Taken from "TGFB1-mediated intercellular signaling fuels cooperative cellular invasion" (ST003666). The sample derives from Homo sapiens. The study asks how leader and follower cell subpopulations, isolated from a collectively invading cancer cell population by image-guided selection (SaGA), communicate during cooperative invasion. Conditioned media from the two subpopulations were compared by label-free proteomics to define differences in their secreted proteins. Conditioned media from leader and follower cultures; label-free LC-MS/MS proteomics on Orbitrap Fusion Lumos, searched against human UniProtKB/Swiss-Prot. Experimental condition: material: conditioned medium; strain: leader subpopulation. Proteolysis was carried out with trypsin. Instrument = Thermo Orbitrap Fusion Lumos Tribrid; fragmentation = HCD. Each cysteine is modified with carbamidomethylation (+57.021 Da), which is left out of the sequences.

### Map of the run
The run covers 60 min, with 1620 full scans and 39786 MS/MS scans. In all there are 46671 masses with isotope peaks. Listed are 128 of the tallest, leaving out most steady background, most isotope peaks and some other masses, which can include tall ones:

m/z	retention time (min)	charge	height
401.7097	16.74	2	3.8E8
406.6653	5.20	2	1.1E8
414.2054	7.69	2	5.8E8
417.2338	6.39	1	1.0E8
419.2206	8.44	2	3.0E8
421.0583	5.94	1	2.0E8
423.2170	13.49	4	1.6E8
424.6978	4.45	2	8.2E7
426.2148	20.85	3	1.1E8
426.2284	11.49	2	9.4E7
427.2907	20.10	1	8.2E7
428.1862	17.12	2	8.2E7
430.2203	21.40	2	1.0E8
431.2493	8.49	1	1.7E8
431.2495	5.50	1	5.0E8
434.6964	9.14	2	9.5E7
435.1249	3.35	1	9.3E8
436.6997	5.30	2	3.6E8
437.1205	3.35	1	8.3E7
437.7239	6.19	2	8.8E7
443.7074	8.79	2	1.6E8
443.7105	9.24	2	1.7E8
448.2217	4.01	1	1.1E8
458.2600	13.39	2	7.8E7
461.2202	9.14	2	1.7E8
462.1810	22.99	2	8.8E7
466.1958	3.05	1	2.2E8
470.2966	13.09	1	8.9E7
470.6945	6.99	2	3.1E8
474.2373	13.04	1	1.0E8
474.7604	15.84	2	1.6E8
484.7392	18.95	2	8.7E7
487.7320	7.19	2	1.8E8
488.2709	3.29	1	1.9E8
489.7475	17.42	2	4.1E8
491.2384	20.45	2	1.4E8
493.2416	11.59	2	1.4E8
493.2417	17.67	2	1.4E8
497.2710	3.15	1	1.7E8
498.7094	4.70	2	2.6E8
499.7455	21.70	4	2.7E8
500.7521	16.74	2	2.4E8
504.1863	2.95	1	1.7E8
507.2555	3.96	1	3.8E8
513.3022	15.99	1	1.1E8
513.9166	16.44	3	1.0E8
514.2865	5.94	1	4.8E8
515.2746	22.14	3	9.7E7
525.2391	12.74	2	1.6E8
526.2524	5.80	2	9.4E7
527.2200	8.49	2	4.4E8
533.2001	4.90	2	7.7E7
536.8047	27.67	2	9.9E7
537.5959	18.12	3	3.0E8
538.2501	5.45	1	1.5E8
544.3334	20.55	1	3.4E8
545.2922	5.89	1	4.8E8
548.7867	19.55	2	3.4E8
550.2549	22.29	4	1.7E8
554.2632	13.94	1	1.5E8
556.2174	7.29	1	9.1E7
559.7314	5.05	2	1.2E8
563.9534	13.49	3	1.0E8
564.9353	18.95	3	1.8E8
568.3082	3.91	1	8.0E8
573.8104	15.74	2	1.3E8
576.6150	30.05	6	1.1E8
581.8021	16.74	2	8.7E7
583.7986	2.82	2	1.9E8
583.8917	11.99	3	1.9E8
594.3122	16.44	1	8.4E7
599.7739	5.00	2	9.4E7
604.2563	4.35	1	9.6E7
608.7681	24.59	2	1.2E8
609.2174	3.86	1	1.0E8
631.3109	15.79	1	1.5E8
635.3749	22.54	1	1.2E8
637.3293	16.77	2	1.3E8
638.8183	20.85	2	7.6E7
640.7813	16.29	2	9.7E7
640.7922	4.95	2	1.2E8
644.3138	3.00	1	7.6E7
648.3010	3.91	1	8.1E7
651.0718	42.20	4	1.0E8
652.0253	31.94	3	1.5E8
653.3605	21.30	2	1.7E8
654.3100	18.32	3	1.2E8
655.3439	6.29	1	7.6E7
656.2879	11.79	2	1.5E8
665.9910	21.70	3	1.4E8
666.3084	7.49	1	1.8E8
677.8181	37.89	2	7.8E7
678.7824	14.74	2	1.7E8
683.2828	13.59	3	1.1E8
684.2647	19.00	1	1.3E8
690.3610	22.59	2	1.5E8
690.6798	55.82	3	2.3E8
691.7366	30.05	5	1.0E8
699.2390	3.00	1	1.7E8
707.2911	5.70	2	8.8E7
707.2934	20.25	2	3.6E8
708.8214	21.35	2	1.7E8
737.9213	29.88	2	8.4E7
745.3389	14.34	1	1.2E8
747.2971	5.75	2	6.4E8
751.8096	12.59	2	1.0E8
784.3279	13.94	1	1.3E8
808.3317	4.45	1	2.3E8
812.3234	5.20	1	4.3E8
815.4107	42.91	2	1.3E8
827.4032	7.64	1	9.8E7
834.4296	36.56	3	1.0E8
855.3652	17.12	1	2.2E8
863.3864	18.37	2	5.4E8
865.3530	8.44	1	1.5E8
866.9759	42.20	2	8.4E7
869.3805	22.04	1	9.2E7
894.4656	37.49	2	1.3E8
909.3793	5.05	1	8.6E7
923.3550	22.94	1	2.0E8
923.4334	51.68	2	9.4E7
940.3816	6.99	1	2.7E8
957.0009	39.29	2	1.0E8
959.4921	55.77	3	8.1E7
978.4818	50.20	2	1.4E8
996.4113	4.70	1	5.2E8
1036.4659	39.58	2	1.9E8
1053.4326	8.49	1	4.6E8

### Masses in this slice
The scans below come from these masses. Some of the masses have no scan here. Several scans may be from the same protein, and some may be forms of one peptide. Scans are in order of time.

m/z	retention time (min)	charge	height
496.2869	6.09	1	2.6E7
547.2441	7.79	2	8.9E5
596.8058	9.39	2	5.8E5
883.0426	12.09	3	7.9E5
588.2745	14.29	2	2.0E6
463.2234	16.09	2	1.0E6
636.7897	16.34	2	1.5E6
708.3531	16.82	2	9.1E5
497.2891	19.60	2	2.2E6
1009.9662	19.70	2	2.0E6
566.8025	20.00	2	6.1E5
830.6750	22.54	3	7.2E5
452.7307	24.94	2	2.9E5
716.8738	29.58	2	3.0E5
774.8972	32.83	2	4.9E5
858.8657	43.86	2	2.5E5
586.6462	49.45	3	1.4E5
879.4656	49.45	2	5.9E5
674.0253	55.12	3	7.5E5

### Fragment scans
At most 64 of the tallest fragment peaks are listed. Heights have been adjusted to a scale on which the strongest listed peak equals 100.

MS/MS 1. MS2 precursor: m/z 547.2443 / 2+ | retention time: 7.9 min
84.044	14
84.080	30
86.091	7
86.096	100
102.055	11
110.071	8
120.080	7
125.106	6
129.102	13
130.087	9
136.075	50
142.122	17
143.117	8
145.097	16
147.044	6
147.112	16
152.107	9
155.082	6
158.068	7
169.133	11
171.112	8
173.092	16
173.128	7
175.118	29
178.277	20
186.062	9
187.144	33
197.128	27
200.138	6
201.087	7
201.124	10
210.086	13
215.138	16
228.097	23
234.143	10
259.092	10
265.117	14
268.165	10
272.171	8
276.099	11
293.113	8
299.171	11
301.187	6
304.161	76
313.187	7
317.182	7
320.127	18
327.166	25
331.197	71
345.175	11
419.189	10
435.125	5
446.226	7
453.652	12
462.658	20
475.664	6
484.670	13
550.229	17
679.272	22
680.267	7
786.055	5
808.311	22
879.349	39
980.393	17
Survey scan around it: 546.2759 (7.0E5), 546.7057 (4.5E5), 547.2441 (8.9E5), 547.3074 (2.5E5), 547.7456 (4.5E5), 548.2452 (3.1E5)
Shortlist: {"LTAEEMDER": "99%"}
Peak labels:
84.044	14	imm(E-H2O)
84.080	30	?
86.091	7	?
86.096	100	imm(L/I)
102.055	11	imm(E)
110.071	8	?
120.080	7	?
125.106	6	?
129.102	13	?
130.087	9	?
136.075	50	?
142.122	17	?
143.117	8	?
145.097	16	?
147.044	6	?
147.112	16	?
152.107	9	?
155.082	6	?
158.068	7	?
169.133	11	?
171.112	8	?
173.092	16	?
173.128	7	?
175.118	29	y_1
178.277	20	?
186.062	9	?
187.144	33	a_2
197.128	27	b_2-H2O
200.138	6	?
201.087	7	?
201.124	10	?
210.086	13	?
215.138	16	b_2
228.097	23	?
234.143	10	?
259.092	10	?
265.117	14	?
268.165	10	b_3-H2O
272.171	8	?
276.099	11	?
293.113	8	?
299.171	11	?
301.187	6	?
304.161	76	y_2
313.187	7	?
317.182	7	?
320.127	18	?
327.166	25	?
331.197	71	?
345.175	11	?
419.189	10	y_3
435.125	5	?
446.226	7	?
453.652	12	?
462.658	20	?
475.664	6	?
484.670	13	?
550.229	17	y_4
679.272	22	y_5
680.267	7	?
786.055	5	?
808.311	22	y_6
879.349	39	y_7
980.393	17	y_8

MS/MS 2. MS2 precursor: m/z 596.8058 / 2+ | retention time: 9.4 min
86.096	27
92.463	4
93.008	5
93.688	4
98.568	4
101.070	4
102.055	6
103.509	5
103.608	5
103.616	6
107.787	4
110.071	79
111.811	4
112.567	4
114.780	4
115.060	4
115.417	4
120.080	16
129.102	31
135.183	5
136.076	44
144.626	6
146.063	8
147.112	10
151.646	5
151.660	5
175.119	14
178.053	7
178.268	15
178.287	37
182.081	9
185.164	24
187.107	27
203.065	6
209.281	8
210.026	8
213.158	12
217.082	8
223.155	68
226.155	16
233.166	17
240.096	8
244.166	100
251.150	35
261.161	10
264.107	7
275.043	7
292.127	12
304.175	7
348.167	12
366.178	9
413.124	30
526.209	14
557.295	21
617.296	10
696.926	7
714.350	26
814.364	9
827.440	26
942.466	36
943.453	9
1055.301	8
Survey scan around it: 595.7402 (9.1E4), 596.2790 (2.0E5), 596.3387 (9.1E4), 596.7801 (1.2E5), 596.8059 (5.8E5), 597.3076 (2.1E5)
Shortlist: {"HIDLPNEQAR": "99%"}
Peak labels:
86.096	27	imm(L/I)
92.463	4	?
93.008	5	?
93.688	4	?
98.568	4	?
101.070	4	imm(Q)
102.055	6	imm(E)
103.509	5	?
103.608	5	?
103.616	6	?
107.787	4	?
110.071	79	imm(H)
111.811	4	?
112.567	4	?
114.780	4	?
115.060	4	?
115.417	4	?
120.080	16	?
129.102	31	?
135.183	5	?
136.076	44	?
144.626	6	?
146.063	8	?
147.112	10	?
151.646	5	?
151.660	5	?
175.119	14	y_1
178.053	7	?
178.268	15	?
178.287	37	?
182.081	9	?
185.164	24	?
187.107	27	?
203.065	6	?
209.281	8	?
210.026	8	?
213.158	12	?
217.082	8	?
223.155	68	a_2
226.155	16	?
233.166	17	?
240.096	8	?
244.166	100	?
251.150	35	b_2
261.161	10	?
264.107	7	?
275.043	7	?
292.127	12	?
304.175	7	?
348.167	12	b_3-H2O
366.178	9	b_3
413.124	30	?
526.209	14	?
557.295	21	?
617.296	10	y_5
696.926	7	?
714.350	26	y_6
814.364	9	?
827.440	26	y_7
942.466	36	y_8
943.453	9	?
1055.301	8	?

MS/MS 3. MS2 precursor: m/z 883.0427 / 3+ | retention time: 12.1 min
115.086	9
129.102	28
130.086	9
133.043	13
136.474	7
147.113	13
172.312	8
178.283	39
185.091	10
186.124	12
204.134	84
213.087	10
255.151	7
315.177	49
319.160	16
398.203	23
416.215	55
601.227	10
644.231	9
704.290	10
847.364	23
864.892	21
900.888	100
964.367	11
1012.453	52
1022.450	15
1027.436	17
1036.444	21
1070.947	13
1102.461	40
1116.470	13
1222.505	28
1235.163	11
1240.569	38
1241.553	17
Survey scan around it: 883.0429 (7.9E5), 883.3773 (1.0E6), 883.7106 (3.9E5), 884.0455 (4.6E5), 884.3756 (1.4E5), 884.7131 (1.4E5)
Shortlist: {"ASRPPVCEDIDECRDPSSCPDGK": "90%"}
Peak labels:
115.086	9	?
129.102	28	y_1-H2O
130.086	9	y_1-NH3
133.043	13	imm(C(cam))
136.474	7	?
147.113	13	y_1
172.312	8	?
178.283	39	?
185.091	10	internal-PS
186.124	12	y_2-H2O
204.134	84	y_2
213.087	10	internal-DP
255.151	7	?
315.177	49	b_3
319.160	16	y_3
398.203	23	y_4-H2O
416.215	55	y_4
601.227	10	internal-PVCED
644.231	9	internal-PSSCPD
704.290	10	y_12 2+
847.364	23	y_8
864.892	21	?
900.888	100	b_15 2+
964.367	11	?
1012.453	52	b_9
1022.450	15	?
1027.436	17	b_18-H2O 2+
1036.444	21	b_18 2+
1070.947	13	?
1102.461	40	?
1116.470	13	b_19 2+
1222.505	28	b_21 2+
1235.163	11	?
1240.569	38	b_11
1241.553	17	?

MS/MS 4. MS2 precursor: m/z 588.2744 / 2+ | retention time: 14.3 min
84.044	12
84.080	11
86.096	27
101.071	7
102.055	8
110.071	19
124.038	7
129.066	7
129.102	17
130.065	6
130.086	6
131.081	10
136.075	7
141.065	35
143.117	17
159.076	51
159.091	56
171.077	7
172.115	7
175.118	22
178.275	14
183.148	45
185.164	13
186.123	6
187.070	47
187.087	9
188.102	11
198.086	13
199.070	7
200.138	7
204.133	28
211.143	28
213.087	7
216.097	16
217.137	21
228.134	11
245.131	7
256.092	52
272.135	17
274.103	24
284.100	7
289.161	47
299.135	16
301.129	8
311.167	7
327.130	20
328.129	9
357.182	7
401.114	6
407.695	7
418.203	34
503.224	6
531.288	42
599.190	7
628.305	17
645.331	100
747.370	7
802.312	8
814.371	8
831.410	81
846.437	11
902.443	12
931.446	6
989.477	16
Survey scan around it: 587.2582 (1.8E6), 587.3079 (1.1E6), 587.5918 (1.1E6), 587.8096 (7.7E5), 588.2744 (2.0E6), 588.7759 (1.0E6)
Shortlist: {"GESAWNLENR": "99%"}
Peak labels:
84.044	12	imm(E-H2O)
84.080	11	?
86.096	27	imm(L/I)
101.071	7	?
102.055	8	imm(E)
110.071	19	?
124.038	7	?
129.066	7	?
129.102	17	?
130.065	6	?
130.086	6	?
131.081	10	?
136.075	7	?
141.065	35	?
143.117	17	?
159.076	51	a_2
159.091	56	imm(W)
171.077	7	?
172.115	7	?
175.118	22	y_1
178.275	14	?
183.148	45	?
185.164	13	?
186.123	6	?
187.070	47	b_2
187.087	9	?
188.102	11	?
198.086	13	?
199.070	7	?
200.138	7	internal-NL-CO
204.133	28	?
211.143	28	?
213.087	7	?
216.097	16	?
217.137	21	?
228.134	11	internal-NL
245.131	7	?
256.092	52	b_3-H2O
272.135	17	y_2-NH3
274.103	24	b_3
284.100	7	?
289.161	47	y_2
299.135	16	?
301.129	8	internal-WN
311.167	7	?
327.130	20	b_4-H2O
328.129	9	?
357.182	7	?
401.114	6	?
407.695	7	y_6-NH3 2+
418.203	34	y_3
503.224	6	?
531.288	42	y_4
599.190	7	?
628.305	17	y_5-NH3
645.331	100	y_5
747.370	7	?
802.312	8	?
814.371	8	?
831.410	81	y_6
846.437	11	?
902.443	12	y_7
931.446	6	?
989.477	16	y_8

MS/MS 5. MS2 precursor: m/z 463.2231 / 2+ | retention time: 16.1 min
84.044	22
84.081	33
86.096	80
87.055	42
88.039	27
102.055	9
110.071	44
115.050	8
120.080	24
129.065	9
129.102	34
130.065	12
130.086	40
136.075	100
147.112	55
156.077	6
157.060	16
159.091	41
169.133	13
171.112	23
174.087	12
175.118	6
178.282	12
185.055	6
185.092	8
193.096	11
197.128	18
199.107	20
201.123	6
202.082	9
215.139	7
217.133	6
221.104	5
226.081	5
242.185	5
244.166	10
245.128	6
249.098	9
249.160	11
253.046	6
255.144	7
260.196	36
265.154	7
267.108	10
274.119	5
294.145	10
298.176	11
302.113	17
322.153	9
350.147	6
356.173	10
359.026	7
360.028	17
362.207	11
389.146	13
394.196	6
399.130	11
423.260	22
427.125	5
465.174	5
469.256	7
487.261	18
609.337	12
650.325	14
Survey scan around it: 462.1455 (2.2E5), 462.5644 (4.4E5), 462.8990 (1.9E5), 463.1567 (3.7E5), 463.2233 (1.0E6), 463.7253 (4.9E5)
Shortlist: {"NSDWYLK": "98%"}
Peak labels:
84.044	22	?
84.081	33	imm(K-NH3)
86.096	80	imm(L/I)
87.055	42	a_1
88.039	27	imm(D)
102.055	9	?
110.071	44	?
115.050	8	?
120.080	24	?
129.065	9	?
129.102	34	y_1-H2O
130.065	12	?
130.086	40	y_1-NH3
136.075	100	imm(Y)
147.112	55	y_1
156.077	6	?
157.060	16	?
159.091	41	imm(W)
169.133	13	?
171.112	23	?
174.087	12	a_2
175.118	6	?
178.282	12	?
185.055	6	b_2-NH3
185.092	8	?
193.096	11	?
197.128	18	?
199.107	20	?
201.123	6	?
202.082	9	b_2
215.139	7	?
217.133	6	?
221.104	5	?
226.081	5	?
242.185	5	y_2-H2O
244.166	10	?
245.128	6	?
249.098	9	?
249.160	11	?
253.046	6	?
255.144	7	?
260.196	36	y_2
265.154	7	?
267.108	10	?
274.119	5	internal-DW-CO
294.145	10	?
298.176	11	?
302.113	17	internal-DW
322.153	9	internal-WY-CO
350.147	6	internal-WY
356.173	10	?
359.026	7	?
360.028	17	?
362.207	11	?
389.146	13	internal-SDW
394.196	6	?
399.130	11	?
423.260	22	y_3
427.125	5	?
465.174	5	internal-DWY
469.256	7	?
487.261	18	?
609.337	12	y_4
650.325	14	?

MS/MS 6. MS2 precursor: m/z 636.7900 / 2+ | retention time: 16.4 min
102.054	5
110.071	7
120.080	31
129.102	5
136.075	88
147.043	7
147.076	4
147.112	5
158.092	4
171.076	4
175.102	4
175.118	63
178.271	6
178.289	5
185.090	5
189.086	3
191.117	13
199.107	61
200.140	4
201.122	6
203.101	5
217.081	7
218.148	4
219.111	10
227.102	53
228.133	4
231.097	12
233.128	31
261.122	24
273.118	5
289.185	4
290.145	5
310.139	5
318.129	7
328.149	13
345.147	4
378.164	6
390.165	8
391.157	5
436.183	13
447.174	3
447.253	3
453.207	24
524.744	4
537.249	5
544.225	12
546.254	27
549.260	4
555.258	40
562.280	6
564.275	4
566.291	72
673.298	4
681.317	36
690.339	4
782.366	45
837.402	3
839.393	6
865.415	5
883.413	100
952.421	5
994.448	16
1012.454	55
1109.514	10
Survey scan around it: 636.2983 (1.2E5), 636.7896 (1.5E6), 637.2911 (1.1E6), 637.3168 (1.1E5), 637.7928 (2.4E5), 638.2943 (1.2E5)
Shortlist: {"YPETTDIYDR": "99%"}
Peak labels:
102.054	5	imm(E)
110.071	7	?
120.080	31	?
129.102	5	?
136.075	88	imm(Y)
147.043	7	?
147.076	4	?
147.112	5	?
158.092	4	y_1-NH3
171.076	4	?
175.102	4	?
175.118	63	y_1
178.271	6	?
178.289	5	?
185.090	5	internal-TT-H2O
189.086	3	internal-TD-CO
191.117	13	?
199.107	61	internal-PE-CO
200.140	4	?
201.122	6	?
203.101	5	internal-TT
217.081	7	internal-TD
218.148	4	?
219.111	10	?
227.102	53	internal-PE
228.133	4	?
231.097	12	internal-ET
233.128	31	a_2
261.122	24	b_2
273.118	5	y_2-NH3
289.185	4	?
290.145	5	y_2
310.139	5	internal-PET-H2O
318.129	7	internal-TTD
328.149	13	internal-PET
345.147	4	?
378.164	6	?
390.165	8	b_3
391.157	5	?
436.183	13	y_3-NH3
447.174	3	internal-ETTD
447.253	3	?
453.207	24	y_3
524.744	4	?
537.249	5	?
544.225	12	internal-PETTD
546.254	27	y_9-H2O 2+
549.260	4	y_4-NH3
555.258	40	y_9 2+
562.280	6	?
564.275	4	?
566.291	72	y_4
673.298	4	?
681.317	36	y_5
690.339	4	?
782.366	45	y_6
837.402	3	?
839.393	6	?
865.415	5	?
883.413	100	y_7
952.421	5	?
994.448	16	y_8-H2O
1012.454	55	y_8
1109.514	10	y_9

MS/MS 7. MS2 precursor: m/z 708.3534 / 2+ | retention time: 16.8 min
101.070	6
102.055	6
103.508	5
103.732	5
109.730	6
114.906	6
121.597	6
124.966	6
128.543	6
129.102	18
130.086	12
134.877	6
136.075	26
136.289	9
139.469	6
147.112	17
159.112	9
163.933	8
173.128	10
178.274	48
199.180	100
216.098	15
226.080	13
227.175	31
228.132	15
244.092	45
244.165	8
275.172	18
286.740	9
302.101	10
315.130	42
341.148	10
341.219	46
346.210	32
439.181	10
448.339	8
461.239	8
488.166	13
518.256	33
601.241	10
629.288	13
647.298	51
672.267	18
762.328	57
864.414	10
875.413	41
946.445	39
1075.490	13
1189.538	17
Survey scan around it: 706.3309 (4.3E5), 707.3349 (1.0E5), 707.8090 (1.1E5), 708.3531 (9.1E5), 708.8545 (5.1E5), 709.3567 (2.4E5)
Shortlist: {"LINEALDEGDAQK": "99%"}
Peak labels:
101.070	6	imm(Q)
102.055	6	imm(E)
103.508	5	?
103.732	5	?
109.730	6	?
114.906	6	?
121.597	6	?
124.966	6	?
128.543	6	?
129.102	18	y_1-H2O
130.086	12	y_1-NH3
134.877	6	?
136.075	26	?
136.289	9	?
139.469	6	?
147.112	17	y_1
159.112	9	?
163.933	8	?
173.128	10	?
178.274	48	?
199.180	100	a_2
216.098	15	internal-NE-CO
226.080	13	internal-NE-H2O
227.175	31	b_2
228.132	15	?
244.092	45	internal-NE
244.165	8	?
275.172	18	y_2
286.740	9	?
302.101	10	internal-DEG
315.130	42	internal-NEA
341.148	10	?
341.219	46	b_3
346.210	32	y_3
439.181	10	?
448.339	8	?
461.239	8	y_4
488.166	13	?
518.256	33	y_5
601.241	10	?
629.288	13	y_6-H2O
647.298	51	y_6
672.267	18	?
762.328	57	y_7
864.414	10	?
875.413	41	y_8
946.445	39	y_9
1075.490	13	y_10
1189.538	17	y_11

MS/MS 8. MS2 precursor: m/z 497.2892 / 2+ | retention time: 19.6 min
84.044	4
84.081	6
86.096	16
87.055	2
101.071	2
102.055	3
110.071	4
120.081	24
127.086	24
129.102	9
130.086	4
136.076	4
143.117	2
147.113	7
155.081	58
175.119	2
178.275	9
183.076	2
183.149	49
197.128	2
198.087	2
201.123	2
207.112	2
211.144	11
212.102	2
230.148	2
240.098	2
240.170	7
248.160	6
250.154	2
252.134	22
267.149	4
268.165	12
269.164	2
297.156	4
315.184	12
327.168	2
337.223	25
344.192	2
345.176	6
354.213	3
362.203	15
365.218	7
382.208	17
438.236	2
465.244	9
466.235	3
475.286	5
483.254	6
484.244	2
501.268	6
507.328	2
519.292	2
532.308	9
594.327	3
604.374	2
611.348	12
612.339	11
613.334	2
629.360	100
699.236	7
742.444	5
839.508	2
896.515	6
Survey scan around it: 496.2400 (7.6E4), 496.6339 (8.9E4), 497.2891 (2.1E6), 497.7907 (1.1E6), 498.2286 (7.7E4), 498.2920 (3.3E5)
Shortlist: {"GPLPPTGNLK": "98%"}
Peak labels:
84.044	4	?
84.081	6	imm(K-NH3)
86.096	16	imm(L/I)
87.055	2	imm(N)
101.071	2	?
102.055	3	?
110.071	4	?
120.081	24	?
127.086	24	a_2
129.102	9	y_1-H2O
130.086	4	y_1-NH3
136.076	4	?
143.117	2	?
147.113	7	y_1
155.081	58	b_2
175.119	2	?
178.275	9	?
183.076	2	?
183.149	49	internal-PL-CO
197.128	2	?
198.087	2	?
201.123	2	?
207.112	2	?
211.144	11	internal-PL
212.102	2	?
230.148	2	?
240.098	2	?
240.170	7	a_3
248.160	6	?
250.154	2	b_3-H2O
252.134	22	?
267.149	4	?
268.165	12	b_3
269.164	2	?
297.156	4	?
315.184	12	y_6 2+
327.168	2	?
337.223	25	a_4
344.192	2	?
345.176	6	?
354.213	3	?
362.203	15	?
365.218	7	b_4
382.208	17	?
438.236	2	?
465.244	9	?
466.235	3	?
475.286	5	?
483.254	6	internal-PTGNL
484.244	2	?
501.268	6	?
507.328	2	?
519.292	2	?
532.308	9	y_5
594.327	3	?
604.374	2	?
611.348	12	y_6-H2O
612.339	11	y_6-NH3
613.334	2	?
629.360	100	y_6
699.236	7	?
742.444	5	?
839.508	2	?
896.515	6	?

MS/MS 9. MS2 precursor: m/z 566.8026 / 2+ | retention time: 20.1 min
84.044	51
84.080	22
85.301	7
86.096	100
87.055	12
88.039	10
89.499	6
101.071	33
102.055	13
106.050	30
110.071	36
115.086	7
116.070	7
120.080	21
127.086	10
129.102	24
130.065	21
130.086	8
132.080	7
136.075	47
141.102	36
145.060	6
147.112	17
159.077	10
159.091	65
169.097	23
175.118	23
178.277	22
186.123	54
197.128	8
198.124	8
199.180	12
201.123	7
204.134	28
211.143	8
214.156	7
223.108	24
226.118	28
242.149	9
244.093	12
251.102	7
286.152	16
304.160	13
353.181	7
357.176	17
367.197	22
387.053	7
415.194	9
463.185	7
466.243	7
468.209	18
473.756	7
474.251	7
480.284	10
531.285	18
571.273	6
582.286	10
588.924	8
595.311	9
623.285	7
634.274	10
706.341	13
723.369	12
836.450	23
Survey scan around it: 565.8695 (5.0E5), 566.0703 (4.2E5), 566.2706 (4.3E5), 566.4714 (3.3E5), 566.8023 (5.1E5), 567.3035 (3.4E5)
Shortlist: {"APQIQDLYGK": "99%"}
Peak labels:
84.044	51	imm(Q-NH3)
84.080	22	imm(K-NH3)
85.301	7	?
86.096	100	imm(L/I)
87.055	12	?
88.039	10	imm(D)
89.499	6	?
101.071	33	imm(Q)
102.055	13	?
106.050	30	?
110.071	36	?
115.086	7	?
116.070	7	?
120.080	21	?
127.086	10	?
129.102	24	y_1-H2O
130.065	21	?
130.086	8	y_1-NH3
132.080	7	?
136.075	47	imm(Y)
141.102	36	a_2
145.060	6	?
147.112	17	y_1
159.077	10	?
159.091	65	?
169.097	23	b_2
175.118	23	?
178.277	22	?
186.123	54	y_2-H2O
197.128	8	?
198.124	8	?
199.180	12	?
201.123	7	?
204.134	28	y_2
211.143	8	?
214.156	7	?
223.108	24	?
226.118	28	?
242.149	9	?
244.093	12	?
251.102	7	?
286.152	16	?
304.160	13	?
353.181	7	y_6-H2O 2+
357.176	17	internal-IQD
367.197	22	y_3
387.053	7	?
415.194	9	?
463.185	7	?
466.243	7	?
468.209	18	?
473.756	7	y_8-H2O 2+
474.251	7	y_8-NH3 2+
480.284	10	y_4
531.285	18	y_9 2+
571.273	6	?
582.286	10	internal-PQIQD
588.924	8	?
595.311	9	y_5
623.285	7	?
634.274	10	?
706.341	13	y_6-NH3
723.369	12	y_6
836.450	23	y_7

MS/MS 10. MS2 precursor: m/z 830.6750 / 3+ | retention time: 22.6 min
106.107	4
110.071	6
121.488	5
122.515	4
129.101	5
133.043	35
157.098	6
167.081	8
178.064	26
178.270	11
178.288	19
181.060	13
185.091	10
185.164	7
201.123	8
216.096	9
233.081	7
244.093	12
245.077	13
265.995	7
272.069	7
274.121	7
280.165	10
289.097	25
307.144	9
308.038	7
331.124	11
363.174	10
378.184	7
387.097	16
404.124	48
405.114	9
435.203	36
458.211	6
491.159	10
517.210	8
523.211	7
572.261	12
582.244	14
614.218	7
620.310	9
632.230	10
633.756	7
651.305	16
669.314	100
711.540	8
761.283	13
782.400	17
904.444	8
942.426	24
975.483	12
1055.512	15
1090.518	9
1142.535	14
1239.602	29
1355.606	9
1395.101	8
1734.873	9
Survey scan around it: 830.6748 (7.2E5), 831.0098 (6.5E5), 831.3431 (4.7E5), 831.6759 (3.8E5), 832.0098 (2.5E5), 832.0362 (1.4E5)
Shortlist: {"CQDIDECSQDPSLCLPHGACK": "99%"}
Peak labels:
106.107	4	?
110.071	6	imm(H)
121.488	5	?
122.515	4	?
129.101	5	y_1-H2O
133.043	35	a_1
157.098	6	internal-PS-CO
167.081	8	internal-PS-H2O
178.064	26	?
178.270	11	?
178.288	19	?
181.060	13	?
185.091	10	internal-PS
185.164	7	?
201.123	8	internal-SL
216.096	9	internal-SQ
233.081	7	?
244.093	12	internal-QD
245.077	13	internal-DE
265.995	7	?
272.069	7	b_2-NH3
274.121	7	internal-LC
280.165	10	?
289.097	25	b_2
307.144	9	y_2
308.038	7	?
331.124	11	internal-SQD
363.174	10	?
378.184	7	y_3
387.097	16	b_3-NH3
404.124	48	b_3
405.114	9	?
435.203	36	y_4
458.211	6	internal-PSLC
491.159	10	internal-CSQD
517.210	8	b_4
523.211	7	internal-PHGAC
572.261	12	y_5
582.244	14	?
614.218	7	b_5-H2O
620.310	9	y_11 2+
632.230	10	b_5
633.756	7	?
651.305	16	?
669.314	100	y_6
711.540	8	?
761.283	13	b_6
782.400	17	y_7
904.444	8	?
942.426	24	y_8
975.483	12	?
1055.512	15	y_9
1090.518	9	?
1142.535	14	y_10
1239.602	29	y_11
1355.606	9	?
1395.101	8	?
1734.873	9	?

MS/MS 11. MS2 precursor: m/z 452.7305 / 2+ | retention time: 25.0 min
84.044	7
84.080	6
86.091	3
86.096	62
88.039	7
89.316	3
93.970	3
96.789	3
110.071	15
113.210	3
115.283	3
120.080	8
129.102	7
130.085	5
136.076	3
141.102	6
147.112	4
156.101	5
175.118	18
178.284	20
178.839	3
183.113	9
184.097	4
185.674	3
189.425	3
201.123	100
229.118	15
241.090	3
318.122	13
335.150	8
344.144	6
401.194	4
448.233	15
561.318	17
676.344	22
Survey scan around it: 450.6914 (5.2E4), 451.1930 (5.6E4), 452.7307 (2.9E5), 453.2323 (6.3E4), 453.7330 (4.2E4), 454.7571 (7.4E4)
Shortlist: {"DLDLICR": "98%"}
Peak labels:
84.044	7	?
84.080	6	?
86.091	3	?
86.096	62	imm(L/I)
88.039	7	a_1
89.316	3	?
93.970	3	?
96.789	3	?
110.071	15	?
113.210	3	?
115.283	3	?
120.080	8	?
129.102	7	?
130.085	5	?
136.076	3	?
141.102	6	?
147.112	4	?
156.101	5	?
175.118	18	y_1
178.284	20	?
178.839	3	?
183.113	9	?
184.097	4	?
185.674	3	?
189.425	3	?
201.123	100	a_2
229.118	15	b_2
241.090	3	?
318.122	13	y_2-NH3
335.150	8	y_2
344.144	6	b_3
401.194	4	?
448.233	15	y_3
561.318	17	y_4
676.344	22	y_5

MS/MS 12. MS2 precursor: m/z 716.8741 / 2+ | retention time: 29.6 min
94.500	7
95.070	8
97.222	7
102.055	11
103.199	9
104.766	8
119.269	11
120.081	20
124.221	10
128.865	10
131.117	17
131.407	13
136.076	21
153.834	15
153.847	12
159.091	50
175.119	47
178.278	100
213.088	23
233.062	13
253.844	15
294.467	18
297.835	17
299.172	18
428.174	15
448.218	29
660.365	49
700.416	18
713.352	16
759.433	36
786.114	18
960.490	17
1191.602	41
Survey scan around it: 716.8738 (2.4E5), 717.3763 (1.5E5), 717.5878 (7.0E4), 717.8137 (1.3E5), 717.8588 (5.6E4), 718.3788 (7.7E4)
Shortlist: {"IQGPDYVLVASDR": "99%"}
Peak labels:
94.500	7	?
95.070	8	?
97.222	7	?
102.055	11	?
103.199	9	?
104.766	8	?
119.269	11	?
120.081	20	?
124.221	10	?
128.865	10	?
131.117	17	?
131.407	13	?
136.076	21	imm(Y)
153.834	15	?
153.847	12	?
159.091	50	?
175.119	47	y_1
178.278	100	?
213.088	23	?
233.062	13	?
253.844	15	?
294.467	18	?
297.835	17	?
299.172	18	b_3
428.174	15	?
448.218	29	y_4
660.365	49	y_6
700.416	18	?
713.352	16	?
759.433	36	y_7
786.114	18	?
960.490	17	?
1191.602	41	y_11

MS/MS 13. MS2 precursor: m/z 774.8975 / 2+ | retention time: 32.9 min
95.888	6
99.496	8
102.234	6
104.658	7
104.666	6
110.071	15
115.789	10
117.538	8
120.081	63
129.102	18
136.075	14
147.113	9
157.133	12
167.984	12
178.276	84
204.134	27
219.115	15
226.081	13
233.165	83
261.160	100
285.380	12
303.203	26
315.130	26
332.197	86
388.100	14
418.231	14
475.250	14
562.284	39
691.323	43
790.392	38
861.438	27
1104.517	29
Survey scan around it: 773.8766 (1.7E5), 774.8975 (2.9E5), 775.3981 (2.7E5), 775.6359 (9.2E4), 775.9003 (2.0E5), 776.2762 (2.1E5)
Shortlist: {"IFAINEAVESGDVGK": "99%"}
Peak labels:
95.888	6	?
99.496	8	?
102.234	6	?
104.658	7	?
104.666	6	?
110.071	15	?
115.789	10	?
117.538	8	?
120.081	63	imm(F)
129.102	18	y_1-H2O
136.075	14	?
147.113	9	y_1
157.133	12	?
167.984	12	?
178.276	84	?
204.134	27	y_2
219.115	15	internal-FA
226.081	13	?
233.165	83	a_2
261.160	100	b_2
285.380	12	?
303.203	26	y_3
315.130	26	internal-NEA
332.197	86	b_3
388.100	14	?
418.231	14	y_4
475.250	14	y_5
562.284	39	y_6
691.323	43	y_7
790.392	38	y_8
861.438	27	y_9
1104.517	29	y_11

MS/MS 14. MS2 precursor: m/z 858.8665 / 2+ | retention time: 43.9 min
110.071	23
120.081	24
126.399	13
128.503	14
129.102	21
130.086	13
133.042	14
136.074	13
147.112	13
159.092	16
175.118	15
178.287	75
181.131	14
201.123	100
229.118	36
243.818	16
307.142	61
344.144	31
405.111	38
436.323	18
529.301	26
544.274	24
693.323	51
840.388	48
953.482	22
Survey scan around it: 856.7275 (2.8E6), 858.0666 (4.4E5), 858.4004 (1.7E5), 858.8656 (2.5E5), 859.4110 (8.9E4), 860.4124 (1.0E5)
Shortlist: {"DIDECMLFGSEICK": "99%"}
Peak labels:
110.071	23	?
120.081	24	imm(F)
126.399	13	?
128.503	14	?
129.102	21	y_1-H2O
130.086	13	y_1-NH3
133.042	14	imm(C(cam))
136.074	13	?
147.112	13	y_1
159.092	16	?
175.118	15	?
178.287	75	?
181.131	14	?
201.123	100	a_2
229.118	36	b_2
243.818	16	?
307.142	61	y_2
344.144	31	b_3
405.111	38	?
436.323	18	?
529.301	26	?
544.274	24	?
693.323	51	y_6
840.388	48	y_7
953.482	22	y_8

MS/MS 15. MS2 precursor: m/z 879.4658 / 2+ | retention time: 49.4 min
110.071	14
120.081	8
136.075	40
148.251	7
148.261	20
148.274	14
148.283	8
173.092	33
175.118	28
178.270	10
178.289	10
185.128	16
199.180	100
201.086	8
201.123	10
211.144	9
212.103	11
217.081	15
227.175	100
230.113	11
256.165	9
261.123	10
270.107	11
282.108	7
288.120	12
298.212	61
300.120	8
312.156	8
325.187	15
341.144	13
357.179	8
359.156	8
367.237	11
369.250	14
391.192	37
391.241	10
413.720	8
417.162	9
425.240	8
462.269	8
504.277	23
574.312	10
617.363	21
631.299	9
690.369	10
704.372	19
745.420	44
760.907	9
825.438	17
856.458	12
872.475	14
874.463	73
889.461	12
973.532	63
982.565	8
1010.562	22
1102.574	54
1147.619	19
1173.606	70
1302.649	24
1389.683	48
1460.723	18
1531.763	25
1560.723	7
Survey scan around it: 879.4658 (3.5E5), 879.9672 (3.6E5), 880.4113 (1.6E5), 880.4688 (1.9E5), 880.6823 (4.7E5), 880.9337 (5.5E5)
Shortlist: {"LLAASEAEVEQLLSER": "99%"}
Peak labels:
110.071	14	?
120.081	8	?
136.075	40	?
148.251	7	?
148.261	20	?
148.274	14	?
148.283	8	?
173.092	33	internal-EA-CO
175.118	28	y_1
178.270	10	?
178.289	10	?
185.128	16	internal-LA
199.180	100	a_2
201.086	8	internal-EA
201.123	10	internal-LS
211.144	9	?
212.103	11	internal-AAS-H2O
217.081	15	internal-SE
227.175	100	b_2
230.113	11	internal-AAS
256.165	9	internal-LAA
261.123	10	?
270.107	11	internal-ASE-H2O
282.108	7	?
288.120	12	internal-ASE
298.212	61	b_3
300.120	8	?
312.156	8	?
325.187	15	?
341.144	13	?
357.179	8	internal-VEQ
359.156	8	internal-AASE
367.237	11	?
369.250	14	b_4
391.192	37	y_3
391.241	10	?
413.720	8	?
417.162	9	internal-SEAE
425.240	8	?
462.269	8	?
504.277	23	y_4
574.312	10	?
617.363	21	y_5
631.299	9	?
690.369	10	?
704.372	19	?
745.420	44	y_6
760.907	9	?
825.438	17	?
856.458	12	y_7-H2O
872.475	14	?
874.463	73	y_7
889.461	12	?
973.532	63	y_8
982.565	8	?
1010.562	22	?
1102.574	54	y_9
1147.619	19	?
1173.606	70	y_10
1302.649	24	y_11
1389.683	48	y_12
1460.723	18	y_13
1531.763	25	y_14
1560.723	7	?

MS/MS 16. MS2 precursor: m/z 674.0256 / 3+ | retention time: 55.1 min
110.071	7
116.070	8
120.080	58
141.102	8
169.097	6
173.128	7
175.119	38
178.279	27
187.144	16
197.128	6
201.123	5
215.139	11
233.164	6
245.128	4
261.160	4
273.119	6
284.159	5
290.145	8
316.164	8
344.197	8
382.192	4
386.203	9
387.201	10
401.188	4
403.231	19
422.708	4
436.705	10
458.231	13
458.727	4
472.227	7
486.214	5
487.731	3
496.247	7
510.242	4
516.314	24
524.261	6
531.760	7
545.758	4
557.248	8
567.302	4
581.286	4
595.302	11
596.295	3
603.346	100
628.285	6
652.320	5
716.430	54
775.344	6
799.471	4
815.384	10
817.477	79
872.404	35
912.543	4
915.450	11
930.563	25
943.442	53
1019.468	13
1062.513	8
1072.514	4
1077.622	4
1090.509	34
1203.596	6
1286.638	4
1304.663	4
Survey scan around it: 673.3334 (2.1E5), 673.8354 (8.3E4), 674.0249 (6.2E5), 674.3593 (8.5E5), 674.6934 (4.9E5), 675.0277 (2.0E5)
Shortlist: {"APFAAHGYGAFLTLSILDR": "99%"}
Peak labels:
110.071	7	imm(H)
116.070	8	?
120.080	58	imm(F)
141.102	8	a_2
169.097	6	b_2
173.128	7	internal-LS-CO
175.119	38	y_1
178.279	27	?
187.144	16	internal-LT-CO
197.128	6	internal-LT-H2O
201.123	5	internal-LS
215.139	11	internal-LT
233.164	6	internal-FL-CO
245.128	4	internal-PF
261.160	4	internal-FL
273.119	6	y_2-NH3
284.159	5	?
290.145	8	y_2
316.164	8	b_3
344.197	8	?
382.192	4	?
386.203	9	y_3-NH3
387.201	10	b_4
401.188	4	?
403.231	19	y_3
422.708	4	?
436.705	10	b_9 2+
458.231	13	?
458.727	4	?
472.227	7	b_10 2+
486.214	5	?
487.731	3	?
496.247	7	?
510.242	4	?
516.314	24	y_4
524.261	6	internal-PFAAH
531.760	7	?
545.758	4	b_11 2+
557.248	8	?
567.302	4	a_6
581.286	4	internal-PFAAHG
595.302	11	b_6
596.295	3	?
603.346	100	y_5
628.285	6	?
652.320	5	b_7
716.430	54	y_6
775.344	6	?
799.471	4	y_7-H2O
815.384	10	b_8
817.477	79	y_7
872.404	35	b_9
912.543	4	y_8-H2O
915.450	11	a_10
930.563	25	y_8
943.442	53	b_10
1019.468	13	?
1062.513	8	a_11
1072.514	4	?
1077.622	4	y_9
1090.509	34	b_11
1203.596	6	b_12
1286.638	4	b_13-H2O
1304.663	4	?

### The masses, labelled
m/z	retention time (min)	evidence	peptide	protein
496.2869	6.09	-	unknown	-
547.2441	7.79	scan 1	LTAEEMDER	IQGAP1
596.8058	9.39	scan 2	HIDLPNEQAR	PSMC6
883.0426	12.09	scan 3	ASRPPVCEDIDECRDPSSCPDGK	LTBP3
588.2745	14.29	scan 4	GESAWNLENR	PGAM1
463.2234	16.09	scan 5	NSDWYLK	IQGAP1
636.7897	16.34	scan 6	YPETTDIYDR	IQGAP1
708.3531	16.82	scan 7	LINEALDEGDAQK	IQGAP1
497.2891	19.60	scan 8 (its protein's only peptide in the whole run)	GPLPPTGNLK	CMYA5 (rests on one peptide)
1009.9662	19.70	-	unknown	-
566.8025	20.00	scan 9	APQIQDLYGK	IQGAP1
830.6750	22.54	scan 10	CQDIDECSQDPSLCLPHGACK	LTBP3
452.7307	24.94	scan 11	DLDLICR	PPP1CA (or a close relative)
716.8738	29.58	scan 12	IQGPDYVLVASDR	PSMB2
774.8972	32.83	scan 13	IFAINEAVESGDVGK	IQGAP1
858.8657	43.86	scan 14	DIDECMLFGSEICK	LTBP3
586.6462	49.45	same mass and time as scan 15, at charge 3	LLAASEAEVEQLLSER	LGMN
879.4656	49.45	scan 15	LLAASEAEVEQLLSER	LGMN
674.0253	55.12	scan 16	APFAAHGYGAFLTLSILDR	PSMB2

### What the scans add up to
- Scans 1, 5, 6, 7, 9 and 13: 6 peptides of Ras GTPase-activating-like protein IQGAP1 (IQGAP1, P46940). These scans cover residues 26-34, 133-142, 165-174, 342-348, 544-556 and 627-641 of its 1657 residues.
- Scans 3, 10 and 14: 3 peptides of Latent-transforming growth factor beta-binding protein 3 (LTBP3, Q9NS15). These scans cover residues 695-717, 864-884 and 993-1006 of its 1303 residues.
- Scans 12 and 16: 2 peptides of Proteasome subunit beta type-2 (PSMB2, P49721). These scans cover residues 7-19 and 127-145 of its 201 residues.